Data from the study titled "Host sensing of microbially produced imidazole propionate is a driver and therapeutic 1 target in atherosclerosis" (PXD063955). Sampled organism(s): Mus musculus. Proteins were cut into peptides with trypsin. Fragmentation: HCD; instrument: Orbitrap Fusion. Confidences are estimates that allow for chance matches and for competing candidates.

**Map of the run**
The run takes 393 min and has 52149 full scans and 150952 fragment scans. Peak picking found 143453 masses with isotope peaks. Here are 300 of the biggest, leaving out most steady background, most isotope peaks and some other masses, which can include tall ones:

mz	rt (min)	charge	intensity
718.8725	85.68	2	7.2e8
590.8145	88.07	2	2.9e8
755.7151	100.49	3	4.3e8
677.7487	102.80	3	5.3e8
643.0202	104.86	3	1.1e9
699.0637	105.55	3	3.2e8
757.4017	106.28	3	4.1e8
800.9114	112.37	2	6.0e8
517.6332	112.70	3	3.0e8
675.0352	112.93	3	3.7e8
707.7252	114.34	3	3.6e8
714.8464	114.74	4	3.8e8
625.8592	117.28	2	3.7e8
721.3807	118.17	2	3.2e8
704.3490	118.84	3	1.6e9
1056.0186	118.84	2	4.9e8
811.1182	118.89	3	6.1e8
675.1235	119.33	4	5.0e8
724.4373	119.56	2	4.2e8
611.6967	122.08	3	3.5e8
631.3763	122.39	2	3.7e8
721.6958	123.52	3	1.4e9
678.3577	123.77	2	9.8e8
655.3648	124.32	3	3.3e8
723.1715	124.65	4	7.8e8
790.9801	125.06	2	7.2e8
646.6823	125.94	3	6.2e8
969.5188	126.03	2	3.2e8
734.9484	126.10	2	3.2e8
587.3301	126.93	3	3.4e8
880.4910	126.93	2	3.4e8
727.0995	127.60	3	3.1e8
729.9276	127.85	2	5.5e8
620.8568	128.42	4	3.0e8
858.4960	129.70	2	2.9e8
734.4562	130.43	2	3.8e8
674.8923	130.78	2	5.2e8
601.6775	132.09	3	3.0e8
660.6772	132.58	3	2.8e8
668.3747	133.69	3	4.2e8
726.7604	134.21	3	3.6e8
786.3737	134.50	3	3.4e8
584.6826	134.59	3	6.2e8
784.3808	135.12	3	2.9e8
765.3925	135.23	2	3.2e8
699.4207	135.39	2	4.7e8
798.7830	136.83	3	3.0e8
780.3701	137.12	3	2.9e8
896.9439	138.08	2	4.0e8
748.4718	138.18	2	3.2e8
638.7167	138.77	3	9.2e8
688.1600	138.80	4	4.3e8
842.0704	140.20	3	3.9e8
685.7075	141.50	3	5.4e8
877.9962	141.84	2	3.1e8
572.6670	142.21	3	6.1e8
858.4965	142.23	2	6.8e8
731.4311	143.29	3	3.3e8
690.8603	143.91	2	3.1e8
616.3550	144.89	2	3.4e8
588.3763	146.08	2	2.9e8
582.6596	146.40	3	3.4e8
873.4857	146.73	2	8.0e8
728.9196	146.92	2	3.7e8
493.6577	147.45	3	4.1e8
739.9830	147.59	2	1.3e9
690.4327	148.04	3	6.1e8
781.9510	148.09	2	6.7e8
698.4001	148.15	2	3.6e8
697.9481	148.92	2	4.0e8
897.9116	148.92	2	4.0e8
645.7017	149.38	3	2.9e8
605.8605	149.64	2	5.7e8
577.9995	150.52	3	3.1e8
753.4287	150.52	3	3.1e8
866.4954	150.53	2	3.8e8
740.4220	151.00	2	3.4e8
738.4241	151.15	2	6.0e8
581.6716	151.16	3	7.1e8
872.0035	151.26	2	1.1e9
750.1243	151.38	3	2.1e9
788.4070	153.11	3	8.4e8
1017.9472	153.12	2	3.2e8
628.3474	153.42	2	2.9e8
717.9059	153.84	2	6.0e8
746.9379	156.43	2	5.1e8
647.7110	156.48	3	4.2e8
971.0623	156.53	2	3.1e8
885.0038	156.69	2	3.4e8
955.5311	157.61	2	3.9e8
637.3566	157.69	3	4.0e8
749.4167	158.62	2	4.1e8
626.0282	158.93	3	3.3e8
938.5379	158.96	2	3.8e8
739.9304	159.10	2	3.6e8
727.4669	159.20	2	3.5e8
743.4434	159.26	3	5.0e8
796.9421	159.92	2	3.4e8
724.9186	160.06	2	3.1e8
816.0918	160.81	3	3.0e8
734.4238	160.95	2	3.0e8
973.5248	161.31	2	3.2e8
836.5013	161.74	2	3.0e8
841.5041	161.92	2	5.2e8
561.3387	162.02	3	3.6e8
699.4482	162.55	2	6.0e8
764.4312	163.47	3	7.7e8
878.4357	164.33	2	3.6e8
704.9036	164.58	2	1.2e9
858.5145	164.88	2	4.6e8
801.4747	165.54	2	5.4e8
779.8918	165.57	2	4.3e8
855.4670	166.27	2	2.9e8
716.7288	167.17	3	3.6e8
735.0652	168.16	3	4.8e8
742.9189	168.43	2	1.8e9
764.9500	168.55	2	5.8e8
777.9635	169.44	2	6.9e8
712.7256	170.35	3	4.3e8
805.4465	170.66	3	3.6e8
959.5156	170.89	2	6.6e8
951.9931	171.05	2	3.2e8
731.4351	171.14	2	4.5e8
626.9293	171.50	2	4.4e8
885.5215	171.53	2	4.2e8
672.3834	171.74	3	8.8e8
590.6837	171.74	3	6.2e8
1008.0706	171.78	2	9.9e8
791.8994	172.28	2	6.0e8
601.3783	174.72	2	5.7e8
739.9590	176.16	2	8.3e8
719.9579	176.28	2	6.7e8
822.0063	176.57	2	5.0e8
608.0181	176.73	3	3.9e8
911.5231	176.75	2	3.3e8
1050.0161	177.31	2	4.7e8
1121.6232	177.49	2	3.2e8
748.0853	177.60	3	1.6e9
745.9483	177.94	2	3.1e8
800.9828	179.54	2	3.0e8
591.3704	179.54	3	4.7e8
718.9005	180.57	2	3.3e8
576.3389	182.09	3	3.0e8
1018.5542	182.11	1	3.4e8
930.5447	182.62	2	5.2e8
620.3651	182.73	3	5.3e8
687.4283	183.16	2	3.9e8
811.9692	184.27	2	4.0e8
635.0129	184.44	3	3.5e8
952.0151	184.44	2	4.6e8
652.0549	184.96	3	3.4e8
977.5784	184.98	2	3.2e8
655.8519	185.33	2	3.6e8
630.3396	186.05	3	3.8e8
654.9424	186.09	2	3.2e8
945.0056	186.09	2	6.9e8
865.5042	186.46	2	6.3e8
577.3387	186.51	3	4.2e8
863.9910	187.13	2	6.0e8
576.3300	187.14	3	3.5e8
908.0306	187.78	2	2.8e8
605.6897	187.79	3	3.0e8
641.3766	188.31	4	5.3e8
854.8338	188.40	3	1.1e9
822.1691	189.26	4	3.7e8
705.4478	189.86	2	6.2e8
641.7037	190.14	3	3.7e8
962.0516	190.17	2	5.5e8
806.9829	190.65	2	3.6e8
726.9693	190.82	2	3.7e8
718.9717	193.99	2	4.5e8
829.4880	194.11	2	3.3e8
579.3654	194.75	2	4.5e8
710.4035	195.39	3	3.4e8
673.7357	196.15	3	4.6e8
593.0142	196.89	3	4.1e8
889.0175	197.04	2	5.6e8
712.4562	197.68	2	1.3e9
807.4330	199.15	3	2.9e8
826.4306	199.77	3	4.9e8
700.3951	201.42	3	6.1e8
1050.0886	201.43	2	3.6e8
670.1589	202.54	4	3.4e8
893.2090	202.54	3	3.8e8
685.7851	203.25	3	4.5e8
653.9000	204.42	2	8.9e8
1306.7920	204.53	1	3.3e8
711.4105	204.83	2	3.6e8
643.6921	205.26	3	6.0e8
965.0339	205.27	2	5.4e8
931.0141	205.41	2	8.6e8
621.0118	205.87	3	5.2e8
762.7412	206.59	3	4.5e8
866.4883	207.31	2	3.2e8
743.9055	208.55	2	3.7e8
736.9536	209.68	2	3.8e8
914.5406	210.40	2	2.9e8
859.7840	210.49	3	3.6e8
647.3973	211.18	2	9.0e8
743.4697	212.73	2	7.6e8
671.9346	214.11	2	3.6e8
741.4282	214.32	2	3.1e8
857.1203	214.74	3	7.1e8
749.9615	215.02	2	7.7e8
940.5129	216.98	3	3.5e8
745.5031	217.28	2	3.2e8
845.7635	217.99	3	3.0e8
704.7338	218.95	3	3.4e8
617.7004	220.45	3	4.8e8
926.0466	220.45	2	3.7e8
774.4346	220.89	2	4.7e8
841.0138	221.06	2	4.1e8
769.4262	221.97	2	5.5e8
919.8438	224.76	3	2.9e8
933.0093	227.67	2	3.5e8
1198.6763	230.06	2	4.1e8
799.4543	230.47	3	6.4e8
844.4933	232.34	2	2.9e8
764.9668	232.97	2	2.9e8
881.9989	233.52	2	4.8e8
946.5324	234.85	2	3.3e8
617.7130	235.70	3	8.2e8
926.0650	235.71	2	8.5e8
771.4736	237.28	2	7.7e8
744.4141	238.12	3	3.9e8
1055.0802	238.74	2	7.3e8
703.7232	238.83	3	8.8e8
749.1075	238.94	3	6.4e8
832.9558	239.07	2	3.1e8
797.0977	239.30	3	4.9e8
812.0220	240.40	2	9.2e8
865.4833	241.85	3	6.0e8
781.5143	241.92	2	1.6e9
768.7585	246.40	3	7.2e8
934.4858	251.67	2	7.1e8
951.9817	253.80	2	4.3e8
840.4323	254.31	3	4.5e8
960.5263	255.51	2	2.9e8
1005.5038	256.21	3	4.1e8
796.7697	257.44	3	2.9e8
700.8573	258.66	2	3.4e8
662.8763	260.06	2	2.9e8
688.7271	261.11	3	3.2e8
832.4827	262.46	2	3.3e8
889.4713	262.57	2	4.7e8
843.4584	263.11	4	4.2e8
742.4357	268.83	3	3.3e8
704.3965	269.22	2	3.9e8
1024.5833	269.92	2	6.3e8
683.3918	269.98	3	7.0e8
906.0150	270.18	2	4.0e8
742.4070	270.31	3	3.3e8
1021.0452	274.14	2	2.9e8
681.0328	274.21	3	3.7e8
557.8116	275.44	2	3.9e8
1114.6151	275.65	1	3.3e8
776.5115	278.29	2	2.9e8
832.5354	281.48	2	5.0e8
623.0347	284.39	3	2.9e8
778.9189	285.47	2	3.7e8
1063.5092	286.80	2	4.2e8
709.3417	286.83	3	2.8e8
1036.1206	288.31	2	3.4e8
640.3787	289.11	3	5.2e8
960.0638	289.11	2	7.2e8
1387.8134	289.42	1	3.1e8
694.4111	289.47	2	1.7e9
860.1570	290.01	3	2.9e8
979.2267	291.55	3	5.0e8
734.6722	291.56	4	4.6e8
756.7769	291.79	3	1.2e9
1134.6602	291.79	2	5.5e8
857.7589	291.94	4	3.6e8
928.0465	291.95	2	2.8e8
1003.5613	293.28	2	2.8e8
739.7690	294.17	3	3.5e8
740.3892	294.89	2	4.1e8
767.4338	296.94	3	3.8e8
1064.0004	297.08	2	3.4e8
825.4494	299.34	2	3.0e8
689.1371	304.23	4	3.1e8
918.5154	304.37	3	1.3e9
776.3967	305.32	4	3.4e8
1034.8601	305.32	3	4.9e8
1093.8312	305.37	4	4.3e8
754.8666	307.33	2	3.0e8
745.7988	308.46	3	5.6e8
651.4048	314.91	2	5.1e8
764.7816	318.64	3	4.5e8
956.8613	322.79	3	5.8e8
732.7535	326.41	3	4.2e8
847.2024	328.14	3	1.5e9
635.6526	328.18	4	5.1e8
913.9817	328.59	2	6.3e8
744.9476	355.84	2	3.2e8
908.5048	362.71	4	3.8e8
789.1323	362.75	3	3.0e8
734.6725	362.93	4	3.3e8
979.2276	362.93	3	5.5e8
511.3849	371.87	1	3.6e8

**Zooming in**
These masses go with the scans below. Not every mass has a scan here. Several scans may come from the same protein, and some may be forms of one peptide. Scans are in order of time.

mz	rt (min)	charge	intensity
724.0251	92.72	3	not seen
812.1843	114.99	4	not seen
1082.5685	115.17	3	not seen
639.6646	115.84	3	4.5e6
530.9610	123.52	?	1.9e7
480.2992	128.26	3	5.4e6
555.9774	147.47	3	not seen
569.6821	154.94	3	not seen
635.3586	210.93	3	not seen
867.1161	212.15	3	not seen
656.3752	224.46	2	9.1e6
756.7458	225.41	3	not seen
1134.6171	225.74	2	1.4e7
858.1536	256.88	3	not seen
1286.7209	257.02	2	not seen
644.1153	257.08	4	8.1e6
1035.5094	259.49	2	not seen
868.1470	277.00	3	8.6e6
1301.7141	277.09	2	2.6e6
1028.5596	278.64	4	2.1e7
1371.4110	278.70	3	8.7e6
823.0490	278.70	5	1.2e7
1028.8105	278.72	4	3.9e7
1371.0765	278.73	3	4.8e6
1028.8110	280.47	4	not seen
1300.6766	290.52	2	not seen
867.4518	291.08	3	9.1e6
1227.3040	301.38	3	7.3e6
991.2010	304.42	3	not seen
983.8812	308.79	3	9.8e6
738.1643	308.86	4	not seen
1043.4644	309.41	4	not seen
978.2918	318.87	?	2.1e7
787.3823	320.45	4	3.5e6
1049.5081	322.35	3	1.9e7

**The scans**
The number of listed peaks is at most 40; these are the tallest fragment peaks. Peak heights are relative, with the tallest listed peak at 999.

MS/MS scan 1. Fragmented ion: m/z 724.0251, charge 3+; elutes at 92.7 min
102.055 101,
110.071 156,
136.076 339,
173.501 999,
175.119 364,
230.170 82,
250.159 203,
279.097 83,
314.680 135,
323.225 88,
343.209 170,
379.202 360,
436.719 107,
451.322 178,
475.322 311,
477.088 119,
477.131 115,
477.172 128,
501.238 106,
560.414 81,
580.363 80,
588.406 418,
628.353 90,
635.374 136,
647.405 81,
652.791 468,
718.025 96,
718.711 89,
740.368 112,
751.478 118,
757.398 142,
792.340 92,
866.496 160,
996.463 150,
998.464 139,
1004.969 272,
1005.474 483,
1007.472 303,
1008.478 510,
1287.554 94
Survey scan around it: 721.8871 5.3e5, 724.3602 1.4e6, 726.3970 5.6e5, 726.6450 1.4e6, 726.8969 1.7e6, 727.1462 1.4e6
Fragment ions: 652.79 is y11++; 588.41 is b3+; 175.12 is y1+; 379.20 is y6++; 136.08 is immonium Y; 475.32 is b2+; 250.16 is y4++; 343.21 is y3+; 866.50 is b5+; 757.40 is y6+; 314.68 is y5++; 740.37 is y6-NH3+; 436.72 is y7++; 501.24 is y8++; 102.06 is immonium E; 718.03 is precursor-H2O+++; 1287.55 is y11-NH3+; 628.35 is y5+; 279.10 is internal-YD; 560.41 is a3+
Proposed peptide: (+304.21)-GLLYDSSEEDEERPAR (0.99)
Source protein: DNA replication licensing factor MCM2 (Mcm2, P97310)

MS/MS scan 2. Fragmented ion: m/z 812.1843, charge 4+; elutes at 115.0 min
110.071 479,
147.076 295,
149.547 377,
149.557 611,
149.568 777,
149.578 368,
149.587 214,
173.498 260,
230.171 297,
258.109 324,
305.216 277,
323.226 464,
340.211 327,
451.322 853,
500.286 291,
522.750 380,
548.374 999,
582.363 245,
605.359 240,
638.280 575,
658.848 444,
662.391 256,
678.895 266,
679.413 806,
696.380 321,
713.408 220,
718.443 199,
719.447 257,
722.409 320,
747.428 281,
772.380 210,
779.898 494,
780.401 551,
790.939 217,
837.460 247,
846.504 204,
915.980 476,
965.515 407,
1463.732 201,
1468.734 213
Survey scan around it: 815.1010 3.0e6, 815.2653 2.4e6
Fragment ions: 548.37 is y2+; 451.32 is y1+; 747.43 is b8++; 305.22 is cleaved tag; 837.46 is y5+
Proposed peptide: (+304.21)-QK(+304.21)EDVEGVGTSDGEGAAGLSSDPK(+304.21) (0.60); or something else (0.40)
Source protein: Anaphase-promoting complex subunit CDC26 (Cdc26, Q99JP4), if the peptide is right

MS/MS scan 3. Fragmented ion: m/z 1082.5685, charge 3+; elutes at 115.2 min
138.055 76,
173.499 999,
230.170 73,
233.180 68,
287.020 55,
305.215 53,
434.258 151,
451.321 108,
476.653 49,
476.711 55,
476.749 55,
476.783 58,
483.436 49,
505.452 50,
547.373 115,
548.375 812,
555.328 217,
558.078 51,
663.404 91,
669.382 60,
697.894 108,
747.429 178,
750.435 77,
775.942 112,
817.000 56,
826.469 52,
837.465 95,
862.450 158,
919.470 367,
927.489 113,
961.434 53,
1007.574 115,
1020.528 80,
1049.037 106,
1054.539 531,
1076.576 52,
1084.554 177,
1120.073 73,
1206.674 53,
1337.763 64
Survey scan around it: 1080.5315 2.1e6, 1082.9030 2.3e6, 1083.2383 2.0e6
Fragment ions: 548.38 is y2+; 555.33 is b4++; 747.43 is b8++; 1084.55 is b16++; 1007.57 is y7+; 927.49 is b12++; 775.94 is b9++; 451.32 is y1+; 697.89 is b7++; 1049.04 is b15++; 837.47 is y5+; 663.40 is y3+; 1020.53 is b14++; 750.44 is y4+; 1120.07 is b17++; 1337.76 is b6+; 669.38 is b6++; 1206.67 is y10+; 305.22 is cleaved tag; 1076.58 is precursor-H2O+++; 826.47 is b10++
Proposed peptide: (+304.21)-QK(+304.21)EDVEGVGTSDGEGAAGLSSDPK(+304.21) (0.99)
Source protein: Anaphase-promoting complex subunit CDC26 (Cdc26, Q99JP4)

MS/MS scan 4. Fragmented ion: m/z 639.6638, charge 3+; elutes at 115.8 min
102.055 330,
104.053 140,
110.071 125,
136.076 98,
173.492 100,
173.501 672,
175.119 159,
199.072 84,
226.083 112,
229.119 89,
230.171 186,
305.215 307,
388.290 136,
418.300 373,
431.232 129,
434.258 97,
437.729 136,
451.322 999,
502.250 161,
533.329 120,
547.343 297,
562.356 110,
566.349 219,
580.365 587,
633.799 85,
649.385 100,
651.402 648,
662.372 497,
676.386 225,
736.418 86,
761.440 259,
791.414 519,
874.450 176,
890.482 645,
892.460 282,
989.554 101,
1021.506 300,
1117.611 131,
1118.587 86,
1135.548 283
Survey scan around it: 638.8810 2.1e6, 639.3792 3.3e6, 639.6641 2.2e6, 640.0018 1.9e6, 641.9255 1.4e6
Fragment ions: 451.32 is y1+; 651.40 is y3+; 580.37 is y2+; 791.41 is b4+; 418.30 is b1+; 102.06 is immonium E; 305.22 is cleaved tag; 1021.51 is b6+; 547.34 is b2+; 1135.55 is b7+; 892.46 is b5+; 676.39 is b3+; 874.45 is b5-H2O+; 104.05 is immonium M; 562.36 is y2-H2O+
Proposed peptide: (+304.21)-IEEDTENMAEK(+304.21) (0.99)
Source protein: Vacuolar protein sorting-associated protein 37B (Vps37b, Q8R0J7)

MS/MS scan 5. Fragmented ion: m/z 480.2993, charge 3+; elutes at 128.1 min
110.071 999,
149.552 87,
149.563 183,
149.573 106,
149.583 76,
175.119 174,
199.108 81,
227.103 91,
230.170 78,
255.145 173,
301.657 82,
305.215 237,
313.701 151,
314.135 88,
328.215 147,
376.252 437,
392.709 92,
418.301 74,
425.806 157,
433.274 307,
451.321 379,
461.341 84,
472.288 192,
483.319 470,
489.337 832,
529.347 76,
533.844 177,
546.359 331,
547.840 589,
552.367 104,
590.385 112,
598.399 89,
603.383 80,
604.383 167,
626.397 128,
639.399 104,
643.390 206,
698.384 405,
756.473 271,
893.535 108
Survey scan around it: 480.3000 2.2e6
Fragment ions: 110.07 is immonium H; 546.36 is b2+; 433.27 is b1+; 756.47 is y6+; 305.22 is cleaved tag; 643.39 is y5+; 175.12 is y1+; 893.54 is y7+; 529.35 is y4+
Proposed peptide: (+304.21)-QLHLNQLIR (0.99)
Source protein: DNA replication licensing factor MCM2 (Mcm2, P97310)

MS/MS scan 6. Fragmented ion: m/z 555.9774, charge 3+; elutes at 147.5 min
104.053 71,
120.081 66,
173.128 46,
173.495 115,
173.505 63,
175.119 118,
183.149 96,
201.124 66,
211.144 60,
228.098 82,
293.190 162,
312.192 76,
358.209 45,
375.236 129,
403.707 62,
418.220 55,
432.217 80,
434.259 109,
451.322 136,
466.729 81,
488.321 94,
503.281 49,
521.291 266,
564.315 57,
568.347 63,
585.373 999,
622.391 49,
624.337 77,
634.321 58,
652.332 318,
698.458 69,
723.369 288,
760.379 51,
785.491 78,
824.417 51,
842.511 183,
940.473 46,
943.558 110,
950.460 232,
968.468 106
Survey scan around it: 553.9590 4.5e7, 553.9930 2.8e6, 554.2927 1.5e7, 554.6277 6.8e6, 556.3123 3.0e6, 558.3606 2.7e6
Fragment ions: 585.37 is y5+; 652.33 is b3+; 723.37 is b4+; 521.29 is b2+; 950.46 is b7-H2O+; 842.51 is y8+; 293.19 is y5++; 375.24 is y3+; 175.12 is y1+; 943.56 is y9+; 434.26 is b1+; 968.47 is b7+; 183.15 is internal-IP-CO; 488.32 is y4+; 785.49 is y7+; 624.34 is a3+; 312.19 is internal-PIT; 104.05 is immonium M; 698.46 is y6+; 201.12 is internal-SI; 568.35 is y5-NH3+; 211.14 is internal-IP; 634.32 is b3-H2O+; 564.32 is y11-H2O++; 824.42 is b5+; 503.28 is b2-H2O+; 940.47 is a7+; 173.13 is internal-SI-CO; 358.21 is y3-NH3+
Proposed peptide: (+304.21)-ESMATGSIPITVR (0.99)
Source protein: DNA replication licensing factor MCM2 (Mcm2, P97310)

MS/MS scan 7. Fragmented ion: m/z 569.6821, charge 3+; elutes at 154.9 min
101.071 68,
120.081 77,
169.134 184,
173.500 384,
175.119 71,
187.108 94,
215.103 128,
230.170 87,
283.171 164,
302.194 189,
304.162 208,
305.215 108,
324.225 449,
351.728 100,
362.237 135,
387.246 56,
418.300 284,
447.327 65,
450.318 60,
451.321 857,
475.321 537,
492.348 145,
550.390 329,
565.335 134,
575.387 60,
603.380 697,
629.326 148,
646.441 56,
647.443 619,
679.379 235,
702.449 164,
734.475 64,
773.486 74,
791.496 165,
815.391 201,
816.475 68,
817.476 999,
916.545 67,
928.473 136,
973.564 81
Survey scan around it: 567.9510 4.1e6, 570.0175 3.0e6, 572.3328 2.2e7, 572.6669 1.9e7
Fragment ions: 817.48 is b5+; 451.32 is y1+; 603.38 is b3+; 647.44 is y3+; 475.32 is b2+; 324.23 is y3++; 550.39 is y2+; 791.50 is y5+; 702.45 is b4+; 362.24 is b1+; 215.10 is internal-VD; 305.22 is cleaved tag; 187.11 is internal-VD-CO; 973.56 is b7+; 773.49 is y5-H2O+; 101.07 is immonium Q; 916.55 is b6+; 447.33 is a2+; 734.48 is y4+; 575.39 is a3+; 387.25 is y5-H2O++
Proposed peptide: (+304.21)-GLQVDVGSPVK(+304.21) (0.99)
Source protein: Ubiquitin carboxyl-terminal hydrolase CYLD (Cyld, Q80TQ2)

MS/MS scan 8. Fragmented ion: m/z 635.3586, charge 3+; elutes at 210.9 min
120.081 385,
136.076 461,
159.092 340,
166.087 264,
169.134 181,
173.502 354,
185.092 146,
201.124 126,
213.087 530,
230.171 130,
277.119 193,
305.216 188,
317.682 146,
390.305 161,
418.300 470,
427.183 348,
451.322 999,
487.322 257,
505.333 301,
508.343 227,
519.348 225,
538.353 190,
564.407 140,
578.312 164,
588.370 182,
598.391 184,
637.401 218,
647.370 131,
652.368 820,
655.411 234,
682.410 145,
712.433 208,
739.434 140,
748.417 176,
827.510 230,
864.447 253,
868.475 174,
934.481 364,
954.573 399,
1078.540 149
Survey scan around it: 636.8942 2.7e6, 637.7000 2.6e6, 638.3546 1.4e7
Fragment ions: 451.32 is y1+; 652.37 is b3+; 418.30 is b1+; 120.08 is immonium F; 427.18 is internal-PDVD; 505.33 is b2+; 487.32 is b2-H2O+; 864.45 is b5+; 712.43 is y3+; 305.22 is cleaved tag; 598.39 is y2+; 588.37 is b3-CH4SO+; 390.31 is a1+; 1078.54 is b7+
Proposed peptide: (+304.21)-ISM(+15.99)PDVDLNFK(+304.21) as its M+1 isotope (0.85); or something else (0.15)
Source protein: AHNAK nucleoprotein (Ahnak, E9Q616)

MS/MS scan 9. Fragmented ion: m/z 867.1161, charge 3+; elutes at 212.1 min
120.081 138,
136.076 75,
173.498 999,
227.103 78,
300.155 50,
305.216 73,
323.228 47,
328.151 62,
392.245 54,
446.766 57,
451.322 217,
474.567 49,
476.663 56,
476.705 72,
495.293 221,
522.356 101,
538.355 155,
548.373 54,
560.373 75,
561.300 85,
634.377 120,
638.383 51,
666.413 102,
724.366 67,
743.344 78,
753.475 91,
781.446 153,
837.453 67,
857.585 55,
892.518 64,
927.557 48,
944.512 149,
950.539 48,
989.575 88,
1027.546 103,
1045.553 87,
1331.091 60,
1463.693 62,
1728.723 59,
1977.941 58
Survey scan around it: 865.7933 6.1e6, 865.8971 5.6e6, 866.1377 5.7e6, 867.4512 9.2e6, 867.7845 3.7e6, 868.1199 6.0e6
Fragment ions: 451.32 is y1+; 538.36 is y2+; 781.45 is b4+; 944.51 is b5+; 120.08 is immonium F; 634.38 is b3+; 1027.55 is b6-H2O+; 666.41 is y3+; 1045.55 is b6+; 136.08 is immonium Y; 305.22 is cleaved tag; 392.25 is b1+
Proposed peptide: (+304.21)-SELFYTLN(+0.98)GSSVDSQQSK(+304.21) (0.85); or something else (0.15)
Source protein: Ubiquitin carboxyl-terminal hydrolase CYLD (Cyld, Q80TQ2)

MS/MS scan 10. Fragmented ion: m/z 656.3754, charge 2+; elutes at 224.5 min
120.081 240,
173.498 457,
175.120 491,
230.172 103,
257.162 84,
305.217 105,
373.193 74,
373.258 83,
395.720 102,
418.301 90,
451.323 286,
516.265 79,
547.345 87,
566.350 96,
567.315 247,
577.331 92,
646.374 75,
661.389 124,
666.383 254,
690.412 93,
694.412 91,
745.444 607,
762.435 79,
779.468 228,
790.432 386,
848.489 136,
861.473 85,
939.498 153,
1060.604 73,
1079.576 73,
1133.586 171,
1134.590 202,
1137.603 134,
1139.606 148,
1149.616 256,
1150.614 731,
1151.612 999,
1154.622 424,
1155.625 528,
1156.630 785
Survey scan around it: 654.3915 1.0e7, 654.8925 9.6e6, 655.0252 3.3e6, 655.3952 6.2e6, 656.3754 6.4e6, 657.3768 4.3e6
Fragment ions: 745.44 is y6+; 175.12 is y1+; 666.38 is b3+; 567.32 is b2+; 120.08 is immonium F; 779.47 is b4+; 939.50 is b5+; 305.22 is cleaved tag; 257.16 is y2-NH3+; 373.26 is y3+; 516.27 is y4-NH3+; 646.37 is y5+; 373.19 is internal-VLC(+57.02)
Proposed peptide: (+304.21)-FDVLC(+57.02)VVR (0.99)
Source protein: DNA replication licensing factor MCM2 (Mcm2, P97310)

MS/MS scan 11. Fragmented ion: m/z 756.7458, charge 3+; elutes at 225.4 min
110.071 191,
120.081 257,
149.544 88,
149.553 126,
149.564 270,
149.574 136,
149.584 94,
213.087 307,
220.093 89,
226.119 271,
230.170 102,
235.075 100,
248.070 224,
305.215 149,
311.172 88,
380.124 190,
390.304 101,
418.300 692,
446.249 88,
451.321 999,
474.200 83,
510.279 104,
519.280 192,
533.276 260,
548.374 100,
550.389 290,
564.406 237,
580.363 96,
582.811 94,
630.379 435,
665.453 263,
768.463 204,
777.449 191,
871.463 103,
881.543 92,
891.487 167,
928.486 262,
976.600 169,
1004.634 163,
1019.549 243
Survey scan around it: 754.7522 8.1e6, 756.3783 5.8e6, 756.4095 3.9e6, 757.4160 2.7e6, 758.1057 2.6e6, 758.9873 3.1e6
Fragment ions: 451.32 is y1+; 550.39 is y2+; 768.46 is y4+; 305.22 is cleaved tag; 881.54 is y5+
Proposed peptide: TSGVVTSC(+57.02)TGVLPQLSMVK(+304.21) (0.60); or something else (0.40)
Source protein: DNA replication licensing factor MCM2 (Mcm2, P97310), if the peptide is right

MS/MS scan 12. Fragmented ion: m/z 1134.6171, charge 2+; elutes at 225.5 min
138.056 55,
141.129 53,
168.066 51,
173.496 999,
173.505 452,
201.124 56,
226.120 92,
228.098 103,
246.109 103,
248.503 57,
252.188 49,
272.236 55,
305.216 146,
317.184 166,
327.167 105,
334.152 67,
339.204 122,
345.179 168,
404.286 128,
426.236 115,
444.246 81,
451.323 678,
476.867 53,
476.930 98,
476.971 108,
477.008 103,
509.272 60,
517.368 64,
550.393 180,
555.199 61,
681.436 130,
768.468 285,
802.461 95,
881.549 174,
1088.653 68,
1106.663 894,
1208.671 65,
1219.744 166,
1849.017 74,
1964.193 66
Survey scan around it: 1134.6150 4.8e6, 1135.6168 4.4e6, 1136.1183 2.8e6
Fragment ions: 1106.66 is y7+; 451.32 is y1+; 768.47 is y4+; 550.39 is y2+; 881.55 is y5+; 345.18 is b4+; 317.18 is a4+; 1219.74 is y8+; 305.22 is cleaved tag; 681.44 is y3+; 339.20 is internal-LPQ; 426.24 is b5-H2O+; 327.17 is b4-H2O+; 246.11 is b3+; 228.10 is b3-H2O+; 226.12 is internal-PQ; 444.25 is b5+; 1088.65 is y7-H2O+; 201.12 is internal-VT
Proposed peptide: TSGVVTSC(+57.02)TGVLPQLSMVK(+304.21) (0.99)
Source protein: DNA replication licensing factor MCM2 (Mcm2, P97310)

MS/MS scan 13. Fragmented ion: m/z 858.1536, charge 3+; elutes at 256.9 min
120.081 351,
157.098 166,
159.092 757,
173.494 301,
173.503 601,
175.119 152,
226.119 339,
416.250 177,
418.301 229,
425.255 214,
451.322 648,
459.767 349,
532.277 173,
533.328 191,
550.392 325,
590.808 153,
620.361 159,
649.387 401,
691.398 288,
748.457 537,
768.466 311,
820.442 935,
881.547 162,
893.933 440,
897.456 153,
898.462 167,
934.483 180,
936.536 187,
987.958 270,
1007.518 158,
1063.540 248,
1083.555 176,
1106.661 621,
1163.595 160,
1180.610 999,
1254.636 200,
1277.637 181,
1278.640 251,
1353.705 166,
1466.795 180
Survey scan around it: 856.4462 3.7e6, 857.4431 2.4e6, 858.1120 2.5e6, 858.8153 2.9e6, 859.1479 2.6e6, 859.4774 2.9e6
Compared with scan 12, this peptide measures about 304.22 Da heavier. Shared peaks include scan 12's y1+, y2+, y4+, y5+ and y7+. Shifted by that mass: that scan's b4+ to 649.39, b5+ to 748.46.
Fragment ions: 451.32 is y1+; 1106.66 is y7+; 748.46 is b5+; 649.39 is b4+; 550.39 is y2+; 768.47 is y4+; 1254.64 is b10+; 936.54 is b7+; 1466.80 is b12+; 1353.71 is b11+; 881.55 is y5+
Proposed peptide: (+304.21)-TSGVVTSC(+57.02)TGVLPQLSMVK(+304.21) (0.99)
Source protein: DNA replication licensing factor MCM2 (Mcm2, P97310)
Probable co-eluting peptide: (+304.21)-IDSAEWGVDLPSVEAQLGSHR (3+, m/z 857.45): 175.12 is y1+; 533.33 is b2+; 620.36 is b3+; 691.40 is b4+; 820.44 is b5+; 897.46 is y8+; 1063.54 is b7+; 1083.56 is y10+; 1180.61 is y11+; 1277.64 is b9+

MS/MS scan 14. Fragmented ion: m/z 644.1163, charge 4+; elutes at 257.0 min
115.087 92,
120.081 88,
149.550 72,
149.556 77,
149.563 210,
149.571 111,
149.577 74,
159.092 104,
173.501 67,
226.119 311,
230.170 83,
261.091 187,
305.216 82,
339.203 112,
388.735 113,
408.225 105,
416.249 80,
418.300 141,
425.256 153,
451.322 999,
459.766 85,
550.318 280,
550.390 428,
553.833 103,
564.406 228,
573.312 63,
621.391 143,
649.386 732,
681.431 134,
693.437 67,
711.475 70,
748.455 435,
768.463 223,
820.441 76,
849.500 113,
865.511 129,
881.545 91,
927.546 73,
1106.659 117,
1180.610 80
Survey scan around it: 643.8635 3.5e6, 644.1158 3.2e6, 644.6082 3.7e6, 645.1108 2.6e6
Fragment ions: 451.32 is y1+; 649.39 is b4+; 748.46 is b5+; 550.39 is y2+; 226.12 is internal-PQ; 550.32 is b3+; 768.46 is y4+; 621.39 is a4+; 681.43 is y3+; 1106.66 is y7+; 849.50 is b6+; 339.20 is internal-LPQ; 553.83 is y7++; 881.55 is y5+; 305.22 is cleaved tag
Proposed peptide: (+304.21)-TSGVVTSC(+57.02)TGVLPQLSMVK(+304.21) as its M+1 isotope (0.99)
Source protein: DNA replication licensing factor MCM2 (Mcm2, P97310)

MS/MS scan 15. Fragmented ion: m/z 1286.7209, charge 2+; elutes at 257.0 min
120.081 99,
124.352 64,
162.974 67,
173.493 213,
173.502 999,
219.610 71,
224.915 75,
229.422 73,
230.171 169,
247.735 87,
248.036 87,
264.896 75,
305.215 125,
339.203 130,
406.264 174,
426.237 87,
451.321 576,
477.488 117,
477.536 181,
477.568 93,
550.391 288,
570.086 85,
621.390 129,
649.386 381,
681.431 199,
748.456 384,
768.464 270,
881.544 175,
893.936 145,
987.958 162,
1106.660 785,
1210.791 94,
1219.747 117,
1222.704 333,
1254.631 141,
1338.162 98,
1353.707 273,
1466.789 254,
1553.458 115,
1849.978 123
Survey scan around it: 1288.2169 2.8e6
Same neutral mass as scan 13, at another charge and at about the same time. Shared peaks include scan 13's b10+, b11+, b12+, y1+, y2+, y4+, y5+ and y7+.
Fragment ions: 1106.66 is y7+; 451.32 is y1+; 748.46 is b5+; 649.39 is b4+; 550.39 is y2+; 1353.71 is b11+; 768.46 is y4+; 1466.79 is b12+; 681.43 is y3+; 881.54 is y5+; 406.26 is b1+; 1254.63 is b10+; 339.20 is internal-LPQ; 621.39 is a4+; 305.22 is cleaved tag; 1219.75 is y8+; 426.24 is internal-PQLS
Proposed peptide: (+304.21)-TSGVVTSC(+57.02)TGVLPQLSMVK(+304.21) (0.99)
Source protein: DNA replication licensing factor MCM2 (Mcm2, P97310)

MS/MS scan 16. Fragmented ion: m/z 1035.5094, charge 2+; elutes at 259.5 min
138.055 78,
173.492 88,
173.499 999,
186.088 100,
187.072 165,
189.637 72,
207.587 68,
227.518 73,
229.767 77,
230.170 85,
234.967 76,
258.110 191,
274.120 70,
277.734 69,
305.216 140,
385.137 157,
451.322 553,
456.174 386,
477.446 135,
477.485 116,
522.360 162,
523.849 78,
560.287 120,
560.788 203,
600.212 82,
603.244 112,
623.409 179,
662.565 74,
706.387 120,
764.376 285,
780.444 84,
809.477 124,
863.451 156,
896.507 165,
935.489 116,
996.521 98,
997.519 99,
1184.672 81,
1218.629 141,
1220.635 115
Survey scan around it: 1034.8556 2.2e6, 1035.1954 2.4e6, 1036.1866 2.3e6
Fragment ions: no assignments
Proposed peptide: no confident match

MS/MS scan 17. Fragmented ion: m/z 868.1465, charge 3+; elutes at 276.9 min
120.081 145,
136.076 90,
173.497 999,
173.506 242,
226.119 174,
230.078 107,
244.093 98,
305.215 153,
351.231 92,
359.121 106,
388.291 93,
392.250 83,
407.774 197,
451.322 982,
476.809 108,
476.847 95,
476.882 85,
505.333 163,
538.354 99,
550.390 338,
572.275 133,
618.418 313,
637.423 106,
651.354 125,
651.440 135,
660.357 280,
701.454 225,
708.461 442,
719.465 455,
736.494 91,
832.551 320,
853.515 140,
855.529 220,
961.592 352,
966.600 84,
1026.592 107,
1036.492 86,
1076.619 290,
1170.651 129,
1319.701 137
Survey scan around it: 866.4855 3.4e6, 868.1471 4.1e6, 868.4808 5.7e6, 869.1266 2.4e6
Fragment ions: 451.32 is y1+; 719.47 is b4+; 708.46 is y4+; 961.59 is b6+; 550.39 is y2+; 832.55 is b5+; 618.42 is b3+; 1076.62 is b7+; 701.45 is b4-H2O+; 855.53 is y5+; 505.33 is b2+; 305.22 is cleaved tag; 120.08 is immonium F; 1319.70 is b9+; 651.44 is y3+; 1170.65 is y9+; 230.08 is internal-DN; 1026.59 is y7+; 359.12 is internal-EDN; 244.09 is internal-NE; 392.25 is b1+
Proposed peptide: (+304.21)-SLLTLEDNELGSGNFGTVK(+304.21) (0.99)
Source protein: Tyrosine-protein kinase SYK (Syk, P48025)

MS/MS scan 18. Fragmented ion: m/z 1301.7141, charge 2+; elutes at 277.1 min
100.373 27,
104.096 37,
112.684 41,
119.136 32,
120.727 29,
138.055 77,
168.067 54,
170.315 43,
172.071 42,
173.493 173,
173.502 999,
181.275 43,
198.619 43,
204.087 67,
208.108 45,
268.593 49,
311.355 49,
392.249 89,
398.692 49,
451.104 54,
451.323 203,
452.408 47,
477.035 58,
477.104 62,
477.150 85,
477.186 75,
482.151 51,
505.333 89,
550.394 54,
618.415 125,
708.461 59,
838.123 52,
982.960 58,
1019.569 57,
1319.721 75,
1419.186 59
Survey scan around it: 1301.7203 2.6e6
The same neutral mass as scan 17, at another charge and at about the same time. Recurring here: that scan's b1+, b2+, b3+, b9+, y1+, y2+ and y4+.
Fragment ions: 451.32 is y1+; 618.42 is b3+; 505.33 is b2+; 392.25 is b1+; 1319.72 is b9+; 708.46 is y4+; 550.39 is y2+
Proposed peptide: (+304.21)-SLLTLEDNELGSGNFGTVK(+304.21) (0.90)
Source protein: Tyrosine-protein kinase SYK (Syk, P48025)

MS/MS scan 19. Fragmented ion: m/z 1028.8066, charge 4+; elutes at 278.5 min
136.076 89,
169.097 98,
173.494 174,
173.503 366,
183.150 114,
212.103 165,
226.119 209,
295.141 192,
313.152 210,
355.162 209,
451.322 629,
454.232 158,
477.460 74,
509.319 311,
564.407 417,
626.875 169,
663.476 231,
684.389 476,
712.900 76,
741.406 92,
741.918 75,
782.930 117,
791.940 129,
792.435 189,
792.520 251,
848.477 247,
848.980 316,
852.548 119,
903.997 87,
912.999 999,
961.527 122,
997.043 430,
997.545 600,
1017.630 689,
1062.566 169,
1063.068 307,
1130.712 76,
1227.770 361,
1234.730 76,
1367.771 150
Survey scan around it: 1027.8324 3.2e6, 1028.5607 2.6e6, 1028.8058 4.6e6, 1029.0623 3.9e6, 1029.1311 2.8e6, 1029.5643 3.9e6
Fragment ions: 913.00 is b12++; 1017.63 is y6+; 451.32 is y1+; 997.55 is b14++ isotope; 684.39 is b7++; 997.04 is b14++; 564.41 is y2+; 1227.77 is y8+; 848.98 is b11++ isotope; 509.32 is y6++; 1063.07 is b15++ isotope; 792.52 is y4+; 848.48 is b11++; 663.48 is y3+; 313.15 is internal-PNT; 226.12 is internal-PQ; 355.16 is internal-PQE; 295.14 is internal-PNT-H2O; 792.44 is b10++ isotope; 1062.57 is b15++; 626.88 is b6++; 212.10 is internal-PN; 454.23 is internal-PQEV; 1367.77 is b7+; 791.94 is b10++; 961.53 is b13++; 852.55 is b2+; 782.93 is b10-H2O++; 169.10 is internal-PA; 741.41 is b9++; 136.08 is immonium Y; 904.00 is b12-H2O++; 1130.71 is y7+; 1234.73 is b6-H2O+; 712.90 is b8++
Proposed peptide: (+304.21)-K(+304.21)DEGLTN(+0.98)GGTLEPAMPNTYGVEPLPQEVLK(+304.21) as its M+1 isotope (0.90)
Source protein: DNA replication licensing factor MCM2 (Mcm2, P97310)

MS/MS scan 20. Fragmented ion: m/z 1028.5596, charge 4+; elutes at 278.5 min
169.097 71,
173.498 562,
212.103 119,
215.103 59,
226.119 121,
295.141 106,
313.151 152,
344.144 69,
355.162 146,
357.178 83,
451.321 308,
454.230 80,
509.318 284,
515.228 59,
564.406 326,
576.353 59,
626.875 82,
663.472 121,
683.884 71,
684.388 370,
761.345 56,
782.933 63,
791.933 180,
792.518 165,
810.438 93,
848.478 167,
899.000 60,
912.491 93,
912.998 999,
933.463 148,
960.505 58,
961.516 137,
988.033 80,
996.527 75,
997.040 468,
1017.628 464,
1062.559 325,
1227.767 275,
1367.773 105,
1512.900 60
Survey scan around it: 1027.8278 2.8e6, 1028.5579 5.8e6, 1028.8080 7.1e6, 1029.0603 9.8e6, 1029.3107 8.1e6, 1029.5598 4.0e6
Fragment ions: 913.00 is b12++; 997.04 is b14++; 1017.63 is y6+; 684.39 is b7++; 564.41 is y2+; 1062.56 is b15++; 451.32 is y1+; 509.32 is y6++; 1227.77 is y8+; 791.93 is b10++; 848.48 is b11++; 792.52 is y4+; 313.15 is internal-PNT; 355.16 is internal-PQE; 961.52 is b13++; 663.47 is y3+; 226.12 is internal-PQ; 212.10 is internal-PN; 295.14 is internal-PNT-H2O; 1367.77 is b7+; 357.18 is internal-QEV; 626.88 is b6++; 454.23 is internal-PQEV; 988.03 is b14-H2O++; 169.10 is internal-PA; 782.93 is b10-H2O++; 1512.90 is y11+; 576.35 is b5++
Proposed peptide: (+304.21)-K(+304.21)DEGLTN(+0.98)GGTLEPAMPNTYGVEPLPQEVLK(+304.21) (0.99)
Source protein: DNA replication licensing factor MCM2 (Mcm2, P97310)

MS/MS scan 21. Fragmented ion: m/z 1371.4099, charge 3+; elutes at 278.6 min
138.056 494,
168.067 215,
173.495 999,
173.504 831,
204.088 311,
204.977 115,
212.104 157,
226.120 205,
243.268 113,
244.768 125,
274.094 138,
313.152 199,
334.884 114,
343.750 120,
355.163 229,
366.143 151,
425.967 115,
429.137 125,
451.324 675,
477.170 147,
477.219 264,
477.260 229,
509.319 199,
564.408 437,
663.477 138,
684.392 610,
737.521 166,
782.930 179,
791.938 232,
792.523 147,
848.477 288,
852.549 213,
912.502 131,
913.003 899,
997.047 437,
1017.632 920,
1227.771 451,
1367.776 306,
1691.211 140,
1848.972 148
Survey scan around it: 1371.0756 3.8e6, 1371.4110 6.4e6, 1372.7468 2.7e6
Fragment ions: 1017.63 is y6+; 913.00 is b12++; 451.32 is y1+; 684.39 is b7++; 1227.77 is y8+; 997.05 is b14++; 564.41 is y2+; 1367.78 is b7+; 848.48 is b11++; 791.94 is b10++; 355.16 is internal-PQE; 852.55 is b2+; 226.12 is internal-PQ; 313.15 is internal-PNT; 509.32 is y6++; 782.93 is b10-H2O++; 737.52 is b1+; 212.10 is internal-PN; 792.52 is y4+; 663.48 is y3+
Proposed peptide: (+304.21)-K(+304.21)DEGLTN(+0.98)GGTLEPAMPNTYGVEPLPQEVLK(+304.21) as its M+1 isotope (0.90)
Source protein: DNA replication licensing factor MCM2 (Mcm2, P97310)

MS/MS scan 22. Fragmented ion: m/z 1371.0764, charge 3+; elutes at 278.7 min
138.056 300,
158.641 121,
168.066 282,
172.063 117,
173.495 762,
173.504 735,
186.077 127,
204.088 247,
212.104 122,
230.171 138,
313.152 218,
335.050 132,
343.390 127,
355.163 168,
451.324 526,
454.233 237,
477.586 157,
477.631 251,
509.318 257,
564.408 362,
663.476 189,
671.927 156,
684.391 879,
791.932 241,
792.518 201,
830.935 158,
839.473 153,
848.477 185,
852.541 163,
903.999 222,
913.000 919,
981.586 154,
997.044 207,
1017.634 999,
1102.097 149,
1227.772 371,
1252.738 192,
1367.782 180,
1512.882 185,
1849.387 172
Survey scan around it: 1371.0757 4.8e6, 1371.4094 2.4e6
The same neutral mass as scan 20, at another charge and at about the same time. Recurring here: that scan's y1+, y2+, y3+, y4+, y6+, y6++, y8+ and y11+.
Fragment ions: 1017.63 is y6+; 913.00 is b12++; 684.39 is b7++; 451.32 is y1+; 1227.77 is y8+; 564.41 is y2+; 509.32 is y6++; 791.93 is b10++; 454.23 is internal-PQEV; 904.00 is b12-H2O++; 313.15 is internal-PNT; 997.04 is b14++; 792.52 is y4+; 1252.74 is b6+; 663.48 is y3+; 1512.88 is y11+; 848.48 is b11++; 1367.78 is b7+; 355.16 is internal-PQE; 852.54 is b2+; 981.59 is b3+; 839.47 is b11-H2O++; 1102.10 is b16-H2O++; 212.10 is internal-PN
Proposed peptide: (+304.21)-K(+304.21)DEGLTN(+0.98)GGTLEPAMPNTYGVEPLPQEVLK(+304.21) (0.98)
Source protein: DNA replication licensing factor MCM2 (Mcm2, P97310)

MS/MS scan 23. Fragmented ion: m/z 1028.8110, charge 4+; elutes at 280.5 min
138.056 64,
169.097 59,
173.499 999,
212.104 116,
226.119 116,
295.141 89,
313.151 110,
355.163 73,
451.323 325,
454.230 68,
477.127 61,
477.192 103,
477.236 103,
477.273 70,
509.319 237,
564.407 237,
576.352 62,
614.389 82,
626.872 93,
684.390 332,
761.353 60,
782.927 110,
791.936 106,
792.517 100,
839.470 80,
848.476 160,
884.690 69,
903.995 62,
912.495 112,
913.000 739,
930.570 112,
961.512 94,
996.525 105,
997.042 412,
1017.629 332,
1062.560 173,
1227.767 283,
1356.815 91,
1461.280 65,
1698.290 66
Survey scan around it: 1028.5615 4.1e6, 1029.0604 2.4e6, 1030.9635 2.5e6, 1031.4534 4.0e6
Fragment ions: 913.00 is b12++; 997.04 is b14++; 1017.63 is y6+; 684.39 is b7++; 451.32 is y1+; 1227.77 is y8+; 509.32 is y6++; 564.41 is y2+; 1062.56 is b15++; 848.48 is b11++; 226.12 is internal-PQ; 212.10 is internal-PN; 313.15 is internal-PNT; 782.93 is b10-H2O++; 791.94 is b10++; 792.52 is y4+; 626.87 is b6++; 1356.82 is y9+; 295.14 is internal-PNT-H2O; 614.39 is y8++; 839.47 is b11-H2O++; 355.16 is internal-PQE; 454.23 is internal-PQEV; 904.00 is b12-H2O++; 576.35 is b5++; 169.10 is internal-PA
Proposed peptide: (+304.21)-K(+304.21)DEGLTN(+0.98)GGTLEPAMPNTYGVEPLPQEVLK(+304.21) as its M+1 isotope (0.90)
Source protein: DNA replication licensing factor MCM2 (Mcm2, P97310)

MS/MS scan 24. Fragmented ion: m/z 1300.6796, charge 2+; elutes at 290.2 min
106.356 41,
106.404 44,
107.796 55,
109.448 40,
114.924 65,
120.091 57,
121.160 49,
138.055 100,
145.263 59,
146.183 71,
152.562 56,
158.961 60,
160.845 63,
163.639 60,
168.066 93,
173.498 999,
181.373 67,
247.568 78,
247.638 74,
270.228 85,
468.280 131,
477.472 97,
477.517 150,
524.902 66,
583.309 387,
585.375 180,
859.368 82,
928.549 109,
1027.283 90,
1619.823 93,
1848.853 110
Fragment ions: 583.31 is b2+; 585.38 is y5+; 468.28 is b1+; 928.55 is y8+; 1619.82 is y14+
Proposed peptide: (+304.21)-YDPSLTFSENVDLTEPIISR (0.90)
Source protein: DNA replication licensing factor MCM2 (Mcm2, P97310)

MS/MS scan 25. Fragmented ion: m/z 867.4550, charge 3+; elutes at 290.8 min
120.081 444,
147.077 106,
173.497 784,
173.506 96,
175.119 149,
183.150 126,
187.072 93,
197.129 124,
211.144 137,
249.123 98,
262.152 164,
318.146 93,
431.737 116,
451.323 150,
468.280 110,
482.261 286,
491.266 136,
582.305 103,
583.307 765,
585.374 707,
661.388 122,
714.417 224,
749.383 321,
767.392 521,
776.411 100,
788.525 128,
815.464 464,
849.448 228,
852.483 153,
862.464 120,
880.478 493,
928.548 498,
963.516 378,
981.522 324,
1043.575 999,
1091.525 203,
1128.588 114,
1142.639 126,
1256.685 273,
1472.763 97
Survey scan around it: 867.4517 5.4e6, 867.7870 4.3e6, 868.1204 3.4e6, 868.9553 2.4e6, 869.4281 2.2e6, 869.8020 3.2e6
The same neutral mass as scan 24, at another charge. The peaks in common include scan 24's b1+, b2+, y5+ and y8+.
Fragment ions: 1043.58 is y9+; 583.31 is b2+; 585.37 is y5+; 767.39 is b4+; 928.55 is y8+; 880.48 is b5+; 815.46 is y7+; 120.08 is immonium F; 963.52 is b6-H2O+; 981.52 is b6+; 749.38 is b4-H2O+; 1256.69 is y11+; 714.42 is y6+; 262.15 is y2+; 852.48 is a5+; 175.12 is y1+; 211.14 is internal-PI; 1142.64 is y10+; 183.15 is internal-PI-CO; 862.46 is b5-H2O+; 1128.59 is b7+; 468.28 is b1+; 249.12 is internal-TF; 1472.76 is y13+
Proposed peptide: (+304.21)-YDPSLTFSENVDLTEPIISR (0.99)
Source protein: DNA replication licensing factor MCM2 (Mcm2, P97310)

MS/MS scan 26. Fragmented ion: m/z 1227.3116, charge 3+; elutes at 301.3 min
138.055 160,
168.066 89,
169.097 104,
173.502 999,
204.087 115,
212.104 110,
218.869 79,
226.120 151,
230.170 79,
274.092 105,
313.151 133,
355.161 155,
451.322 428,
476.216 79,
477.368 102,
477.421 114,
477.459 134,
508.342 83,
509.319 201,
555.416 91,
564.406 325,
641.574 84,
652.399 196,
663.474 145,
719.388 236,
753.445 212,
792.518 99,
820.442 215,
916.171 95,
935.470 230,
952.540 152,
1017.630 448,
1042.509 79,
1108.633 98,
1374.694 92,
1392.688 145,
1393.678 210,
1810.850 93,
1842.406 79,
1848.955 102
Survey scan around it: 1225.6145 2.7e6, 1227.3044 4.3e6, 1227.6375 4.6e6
Fragment ions: 1017.63 is y6+; 451.32 is y1+; 564.41 is y2+; 719.39 is b4+; 935.47 is b6+; 820.44 is b5+; 509.32 is y6++; 355.16 is internal-PQE; 663.47 is y3+; 1392.69 is b11+; 313.15 is internal-PNT; 792.52 is y4+; 476.22 is internal-PNTY
Proposed peptide: (+304.21)-DEGLTN(+0.98)GGTLEPAMPNTYGVEPLPQEVLK(+304.21) as its M+1 isotope (0.90)
Source protein: DNA replication licensing factor MCM2 (Mcm2, P97310)

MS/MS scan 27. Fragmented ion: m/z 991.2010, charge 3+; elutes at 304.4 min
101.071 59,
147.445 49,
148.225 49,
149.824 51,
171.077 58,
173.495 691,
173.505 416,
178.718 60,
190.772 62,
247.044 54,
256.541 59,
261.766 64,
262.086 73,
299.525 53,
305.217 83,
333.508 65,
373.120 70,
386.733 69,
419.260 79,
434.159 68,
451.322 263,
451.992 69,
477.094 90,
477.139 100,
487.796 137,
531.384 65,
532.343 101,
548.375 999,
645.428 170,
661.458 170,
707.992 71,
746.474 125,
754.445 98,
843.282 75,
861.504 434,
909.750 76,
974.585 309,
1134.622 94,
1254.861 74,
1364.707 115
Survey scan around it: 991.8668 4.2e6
Fragment ions: no assignments
Proposed peptide: not identified

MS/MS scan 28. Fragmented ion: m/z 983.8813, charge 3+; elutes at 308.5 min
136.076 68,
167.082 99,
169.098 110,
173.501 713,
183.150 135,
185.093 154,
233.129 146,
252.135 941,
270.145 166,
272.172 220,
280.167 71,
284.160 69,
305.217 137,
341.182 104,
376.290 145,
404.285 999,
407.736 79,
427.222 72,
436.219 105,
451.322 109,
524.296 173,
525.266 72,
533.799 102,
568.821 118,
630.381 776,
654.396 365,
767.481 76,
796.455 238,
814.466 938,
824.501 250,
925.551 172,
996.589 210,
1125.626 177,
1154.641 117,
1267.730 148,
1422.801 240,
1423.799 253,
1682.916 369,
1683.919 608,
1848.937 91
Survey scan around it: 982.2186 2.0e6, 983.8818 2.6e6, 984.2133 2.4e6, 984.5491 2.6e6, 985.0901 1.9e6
Fragment ions: 404.29 is b1+; 252.14 is internal-PAT-H2O; 814.47 is b5+; 630.38 is b3+; 1683.92 is y16+ isotope; 1682.92 is y16+; 654.40 is y6+; 1423.80 is y14+ isotope; 824.50 is y8+; 1422.80 is y14+; 796.46 is b5-H2O+; 272.17 is y2+; 996.59 is y10+; 1125.63 is y11+; 925.55 is y9+; 270.15 is internal-PAT; 185.09 is internal-PS; 1267.73 is b10+; 376.29 is a1+; 305.22 is cleaved tag; 1154.64 is b9+; 169.10 is internal-PA; 341.18 is internal-PATA; 167.08 is internal-PS-H2O; 767.48 is y7+; 525.27 is internal-PSPATA; 427.22 is internal-PSLE; 284.16 is internal-PSV; 136.08 is immonium Y
Proposed peptide: (+304.21)-VPEPSPATALPYPSLEATGLPSVVPR (0.99)
Source protein: Vacuolar protein sorting-associated protein 37B (Vps37b, Q8R0J7)

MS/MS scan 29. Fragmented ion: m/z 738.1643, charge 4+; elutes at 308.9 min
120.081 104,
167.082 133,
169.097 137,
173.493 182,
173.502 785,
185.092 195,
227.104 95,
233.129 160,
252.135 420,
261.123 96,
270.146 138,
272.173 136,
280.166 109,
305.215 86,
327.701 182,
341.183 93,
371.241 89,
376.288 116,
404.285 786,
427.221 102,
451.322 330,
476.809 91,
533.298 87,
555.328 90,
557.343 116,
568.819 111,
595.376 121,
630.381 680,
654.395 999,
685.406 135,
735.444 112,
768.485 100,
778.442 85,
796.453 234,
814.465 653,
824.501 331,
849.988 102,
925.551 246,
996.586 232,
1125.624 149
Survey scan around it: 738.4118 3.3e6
Same neutral mass as scan 28, in a different charge state and at about the same time. The peaks in common include scan 28's b3+, b5+, y2+, y6+, y8+, y9+, y10+ and y11+.
Fragment ions: 654.40 is y6+; 404.29 is b1+; 630.38 is b3+; 814.47 is b5+; 252.14 is internal-PAT-H2O; 824.50 is y8+; 925.55 is y9+; 796.45 is b5-H2O+; 996.59 is y10+; 185.09 is internal-PS; 327.70 is y6++; 233.13 is internal-PY-CO; 1125.62 is y11+; 270.15 is internal-PAT; 169.10 is internal-PA; 272.17 is y2+; 167.08 is internal-PS-H2O; 376.29 is a1+; 557.34 is y5+; 427.22 is internal-PSLE; 261.12 is internal-PY; 227.10 is internal-PE; 341.18 is internal-PATA; 371.24 is y3+; 305.22 is cleaved tag
Proposed peptide: (+304.21)-VPEPSPATALPYPSLEATGLPSVVPR (0.90)
Source protein: Vacuolar protein sorting-associated protein 37B (Vps37b, Q8R0J7)

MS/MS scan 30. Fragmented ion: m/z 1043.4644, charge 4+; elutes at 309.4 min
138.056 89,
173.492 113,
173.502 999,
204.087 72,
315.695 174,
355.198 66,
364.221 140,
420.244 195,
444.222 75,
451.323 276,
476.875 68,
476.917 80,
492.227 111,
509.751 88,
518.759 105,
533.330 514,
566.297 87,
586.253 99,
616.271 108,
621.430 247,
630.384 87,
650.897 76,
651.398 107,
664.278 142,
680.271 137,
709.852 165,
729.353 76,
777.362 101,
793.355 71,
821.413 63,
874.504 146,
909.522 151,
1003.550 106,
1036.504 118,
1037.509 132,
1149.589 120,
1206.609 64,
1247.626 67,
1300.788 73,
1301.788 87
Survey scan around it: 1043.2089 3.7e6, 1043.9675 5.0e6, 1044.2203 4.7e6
Fragment ions: 533.33 is b2+; 420.24 is b1+; 874.50 is b5+; 664.28 is y6+; 492.23 is y4+; 1003.55 is b6+; 777.36 is y7+; 586.25 is internal-PPFED; 630.38 is b3+; 1247.63 is b8+
Proposed peptide: (+304.21)-DLPPFEDESEGLLGTEGPM(+15.99)EEEEDGEELIGDGMER (0.80); or (+304.21)-DLPPFEDESEGLLGTEGPMEEEEDGEELIGDGM(+15.99)ER (0.05)
The peaks do not settle the modification site.
Source protein: DNA replication licensing factor MCM2 (Mcm2, P97310)

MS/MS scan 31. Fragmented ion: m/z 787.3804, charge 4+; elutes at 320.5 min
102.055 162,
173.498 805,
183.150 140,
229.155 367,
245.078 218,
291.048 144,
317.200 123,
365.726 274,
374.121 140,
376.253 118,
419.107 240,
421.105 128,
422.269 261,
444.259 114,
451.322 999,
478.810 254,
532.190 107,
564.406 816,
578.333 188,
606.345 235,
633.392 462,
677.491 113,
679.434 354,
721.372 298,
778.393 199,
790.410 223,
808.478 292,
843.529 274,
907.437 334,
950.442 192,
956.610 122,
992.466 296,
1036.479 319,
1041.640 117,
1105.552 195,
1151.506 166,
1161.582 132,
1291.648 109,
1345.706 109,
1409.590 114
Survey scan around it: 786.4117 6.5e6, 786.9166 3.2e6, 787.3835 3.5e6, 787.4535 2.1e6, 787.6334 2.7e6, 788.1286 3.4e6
Fragment ions: 451.32 is y1+; 564.41 is y2+; 679.43 is y3+; 907.44 is b6+; 1036.48 is b7+; 721.37 is b4+; 808.48 is y4+; 606.35 is b3+; 245.08 is internal-ED; 778.39 is b5+; 1151.51 is b8+; 102.06 is immonium E; 374.12 is internal-EED; 376.25 is b1+; 1409.59 is b10+
Proposed peptide: (+304.21)-ATEDGEEDEEMIESIENLEDLK(+304.21) (0.99)
Source protein: DNA replication licensing factor MCM2 (Mcm2, P97310)

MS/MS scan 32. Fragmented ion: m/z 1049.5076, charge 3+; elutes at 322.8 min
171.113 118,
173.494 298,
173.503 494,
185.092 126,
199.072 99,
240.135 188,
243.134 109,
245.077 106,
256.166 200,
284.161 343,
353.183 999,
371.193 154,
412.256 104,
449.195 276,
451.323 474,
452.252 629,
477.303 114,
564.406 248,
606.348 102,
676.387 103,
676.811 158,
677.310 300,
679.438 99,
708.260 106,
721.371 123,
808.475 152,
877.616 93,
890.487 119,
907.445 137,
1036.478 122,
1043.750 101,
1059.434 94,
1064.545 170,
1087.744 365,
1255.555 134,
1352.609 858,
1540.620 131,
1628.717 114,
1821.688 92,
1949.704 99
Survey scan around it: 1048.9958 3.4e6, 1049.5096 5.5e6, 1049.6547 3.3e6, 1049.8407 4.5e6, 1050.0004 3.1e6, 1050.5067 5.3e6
The same neutral mass as scan 31, at another charge, but 2 min later. Recurring here: that scan's b3+, b4+, b6+, b7+, y1+, y2+, y3+ and y4+.
Fragment ions: 451.32 is y1+; 564.41 is y2+; 808.48 is y4+; 907.45 is b6+; 1540.62 is b11+; 721.37 is b4+; 1036.48 is b7+; 477.30 is b2+; 606.35 is b3+; 679.44 is y3+
Proposed peptide: (+304.21)-ATEDGEEDEEMIESIENLEDLK(+304.21) (0.90)
Source protein: DNA replication licensing factor MCM2 (Mcm2, P97310)

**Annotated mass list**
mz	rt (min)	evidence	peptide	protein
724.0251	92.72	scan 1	(+304.21)-GLLYDSSEEDEERPAR	Mcm2
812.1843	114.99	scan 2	(+304.21)-QK(+304.21)EDVEGVGTSDGEGAAGLSSDPK(+304.21) (uncertain)	Cdc26, if the peptide is right
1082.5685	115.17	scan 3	(+304.21)-QK(+304.21)EDVEGVGTSDGEGAAGLSSDPK(+304.21)	Cdc26
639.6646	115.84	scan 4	(+304.21)-IEEDTENMAEK(+304.21)	Vps37b
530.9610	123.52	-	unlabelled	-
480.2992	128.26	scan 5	(+304.21)-QLHLNQLIR	Mcm2
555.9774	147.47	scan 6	(+304.21)-ESMATGSIPITVR	Mcm2
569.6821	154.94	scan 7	(+304.21)-GLQVDVGSPVK(+304.21)	Cyld
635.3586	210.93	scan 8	(+304.21)-ISM(+15.99)PDVDLNFK(+304.21) as its M+1 isotope	Ahnak
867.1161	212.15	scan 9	(+304.21)-SELFYTLN(+0.98)GSSVDSQQSK(+304.21)	Cyld
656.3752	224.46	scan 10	(+304.21)-FDVLC(+57.02)VVR	Mcm2
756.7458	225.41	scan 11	TSGVVTSC(+57.02)TGVLPQLSMVK(+304.21) (uncertain)	Mcm2, if the peptide is right
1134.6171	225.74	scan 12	TSGVVTSC(+57.02)TGVLPQLSMVK(+304.21)	Mcm2
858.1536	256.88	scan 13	(+304.21)-TSGVVTSC(+57.02)TGVLPQLSMVK(+304.21)	Mcm2
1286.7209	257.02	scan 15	(+304.21)-TSGVVTSC(+57.02)TGVLPQLSMVK(+304.21)	Mcm2
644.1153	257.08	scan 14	(+304.21)-TSGVVTSC(+57.02)TGVLPQLSMVK(+304.21) as its M+1 isotope	Mcm2
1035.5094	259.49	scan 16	unlabelled	-
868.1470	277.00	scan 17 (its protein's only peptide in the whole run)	(+304.21)-SLLTLEDNELGSGNFGTVK(+304.21)	Syk (rests on one peptide)
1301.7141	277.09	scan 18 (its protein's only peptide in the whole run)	(+304.21)-SLLTLEDNELGSGNFGTVK(+304.21)	Syk (rests on one peptide)
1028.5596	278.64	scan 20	(+304.21)-K(+304.21)DEGLTN(+0.98)GGTLEPAMPNTYGVEPLPQEVLK(+304.21)	Mcm2
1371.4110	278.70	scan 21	(+304.21)-K(+304.21)DEGLTN(+0.98)GGTLEPAMPNTYGVEPLPQEVLK(+304.21) as its M+1 isotope	Mcm2
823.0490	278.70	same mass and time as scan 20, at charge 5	(+304.21)-K(+304.21)DEGLTN(+0.98)GGTLEPAMPNTYGVEPLPQEVLK(+304.21)	Mcm2
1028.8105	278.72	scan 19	(+304.21)-K(+304.21)DEGLTN(+0.98)GGTLEPAMPNTYGVEPLPQEVLK(+304.21) as its M+1 isotope	Mcm2
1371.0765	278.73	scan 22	(+304.21)-K(+304.21)DEGLTN(+0.98)GGTLEPAMPNTYGVEPLPQEVLK(+304.21)	Mcm2
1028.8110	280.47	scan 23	(+304.21)-K(+304.21)DEGLTN(+0.98)GGTLEPAMPNTYGVEPLPQEVLK(+304.21) as its M+1 isotope	Mcm2
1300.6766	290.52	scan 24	(+304.21)-YDPSLTFSENVDLTEPIISR	Mcm2
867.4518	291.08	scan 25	(+304.21)-YDPSLTFSENVDLTEPIISR	Mcm2
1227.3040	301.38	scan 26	(+304.21)-DEGLTN(+0.98)GGTLEPAMPNTYGVEPLPQEVLK(+304.21) as its M+1 isotope	Mcm2
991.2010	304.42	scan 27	unlabelled	-
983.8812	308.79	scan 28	(+304.21)-VPEPSPATALPYPSLEATGLPSVVPR	Vps37b
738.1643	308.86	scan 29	(+304.21)-VPEPSPATALPYPSLEATGLPSVVPR	Vps37b
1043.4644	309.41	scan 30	(+304.21)-DLPPFEDESEGLLGTEGPM(+15.99)EEEEDGEELIGDGMER (site uncertain)	Mcm2
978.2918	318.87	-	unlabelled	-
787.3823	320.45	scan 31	(+304.21)-ATEDGEEDEEMIESIENLEDLK(+304.21)	Mcm2
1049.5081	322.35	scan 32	(+304.21)-ATEDGEEDEEMIESIENLEDLK(+304.21)	Mcm2

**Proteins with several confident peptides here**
- Scans 1, 5, 6, 10, 12, 13, 14, 15, 19, 20, 21, 22, 23, 24, 25, 26, 30, 31 and 32: 10 peptides of DNA replication licensing factor MCM2 (Mcm2, P97310). These scans cover residues 45-79, 134-149, 157-178, 299-326, 637-664, 692-721 and 753-765 of its 904 residues. Scan 11 may belong here too.
- Scans 4, 28 and 29: 2 peptides of Vacuolar protein sorting-associated protein 37B (Vps37b, Q8R0J7). These scans cover residues 117-127 and 180-205 of its 285 residues.
- Scans 7 and 9: 2 peptides of Ubiquitin carboxyl-terminal hydrolase CYLD (Cyld, Q80TQ2). These scans cover residues 122-132 and 349-366 of its 952 residues.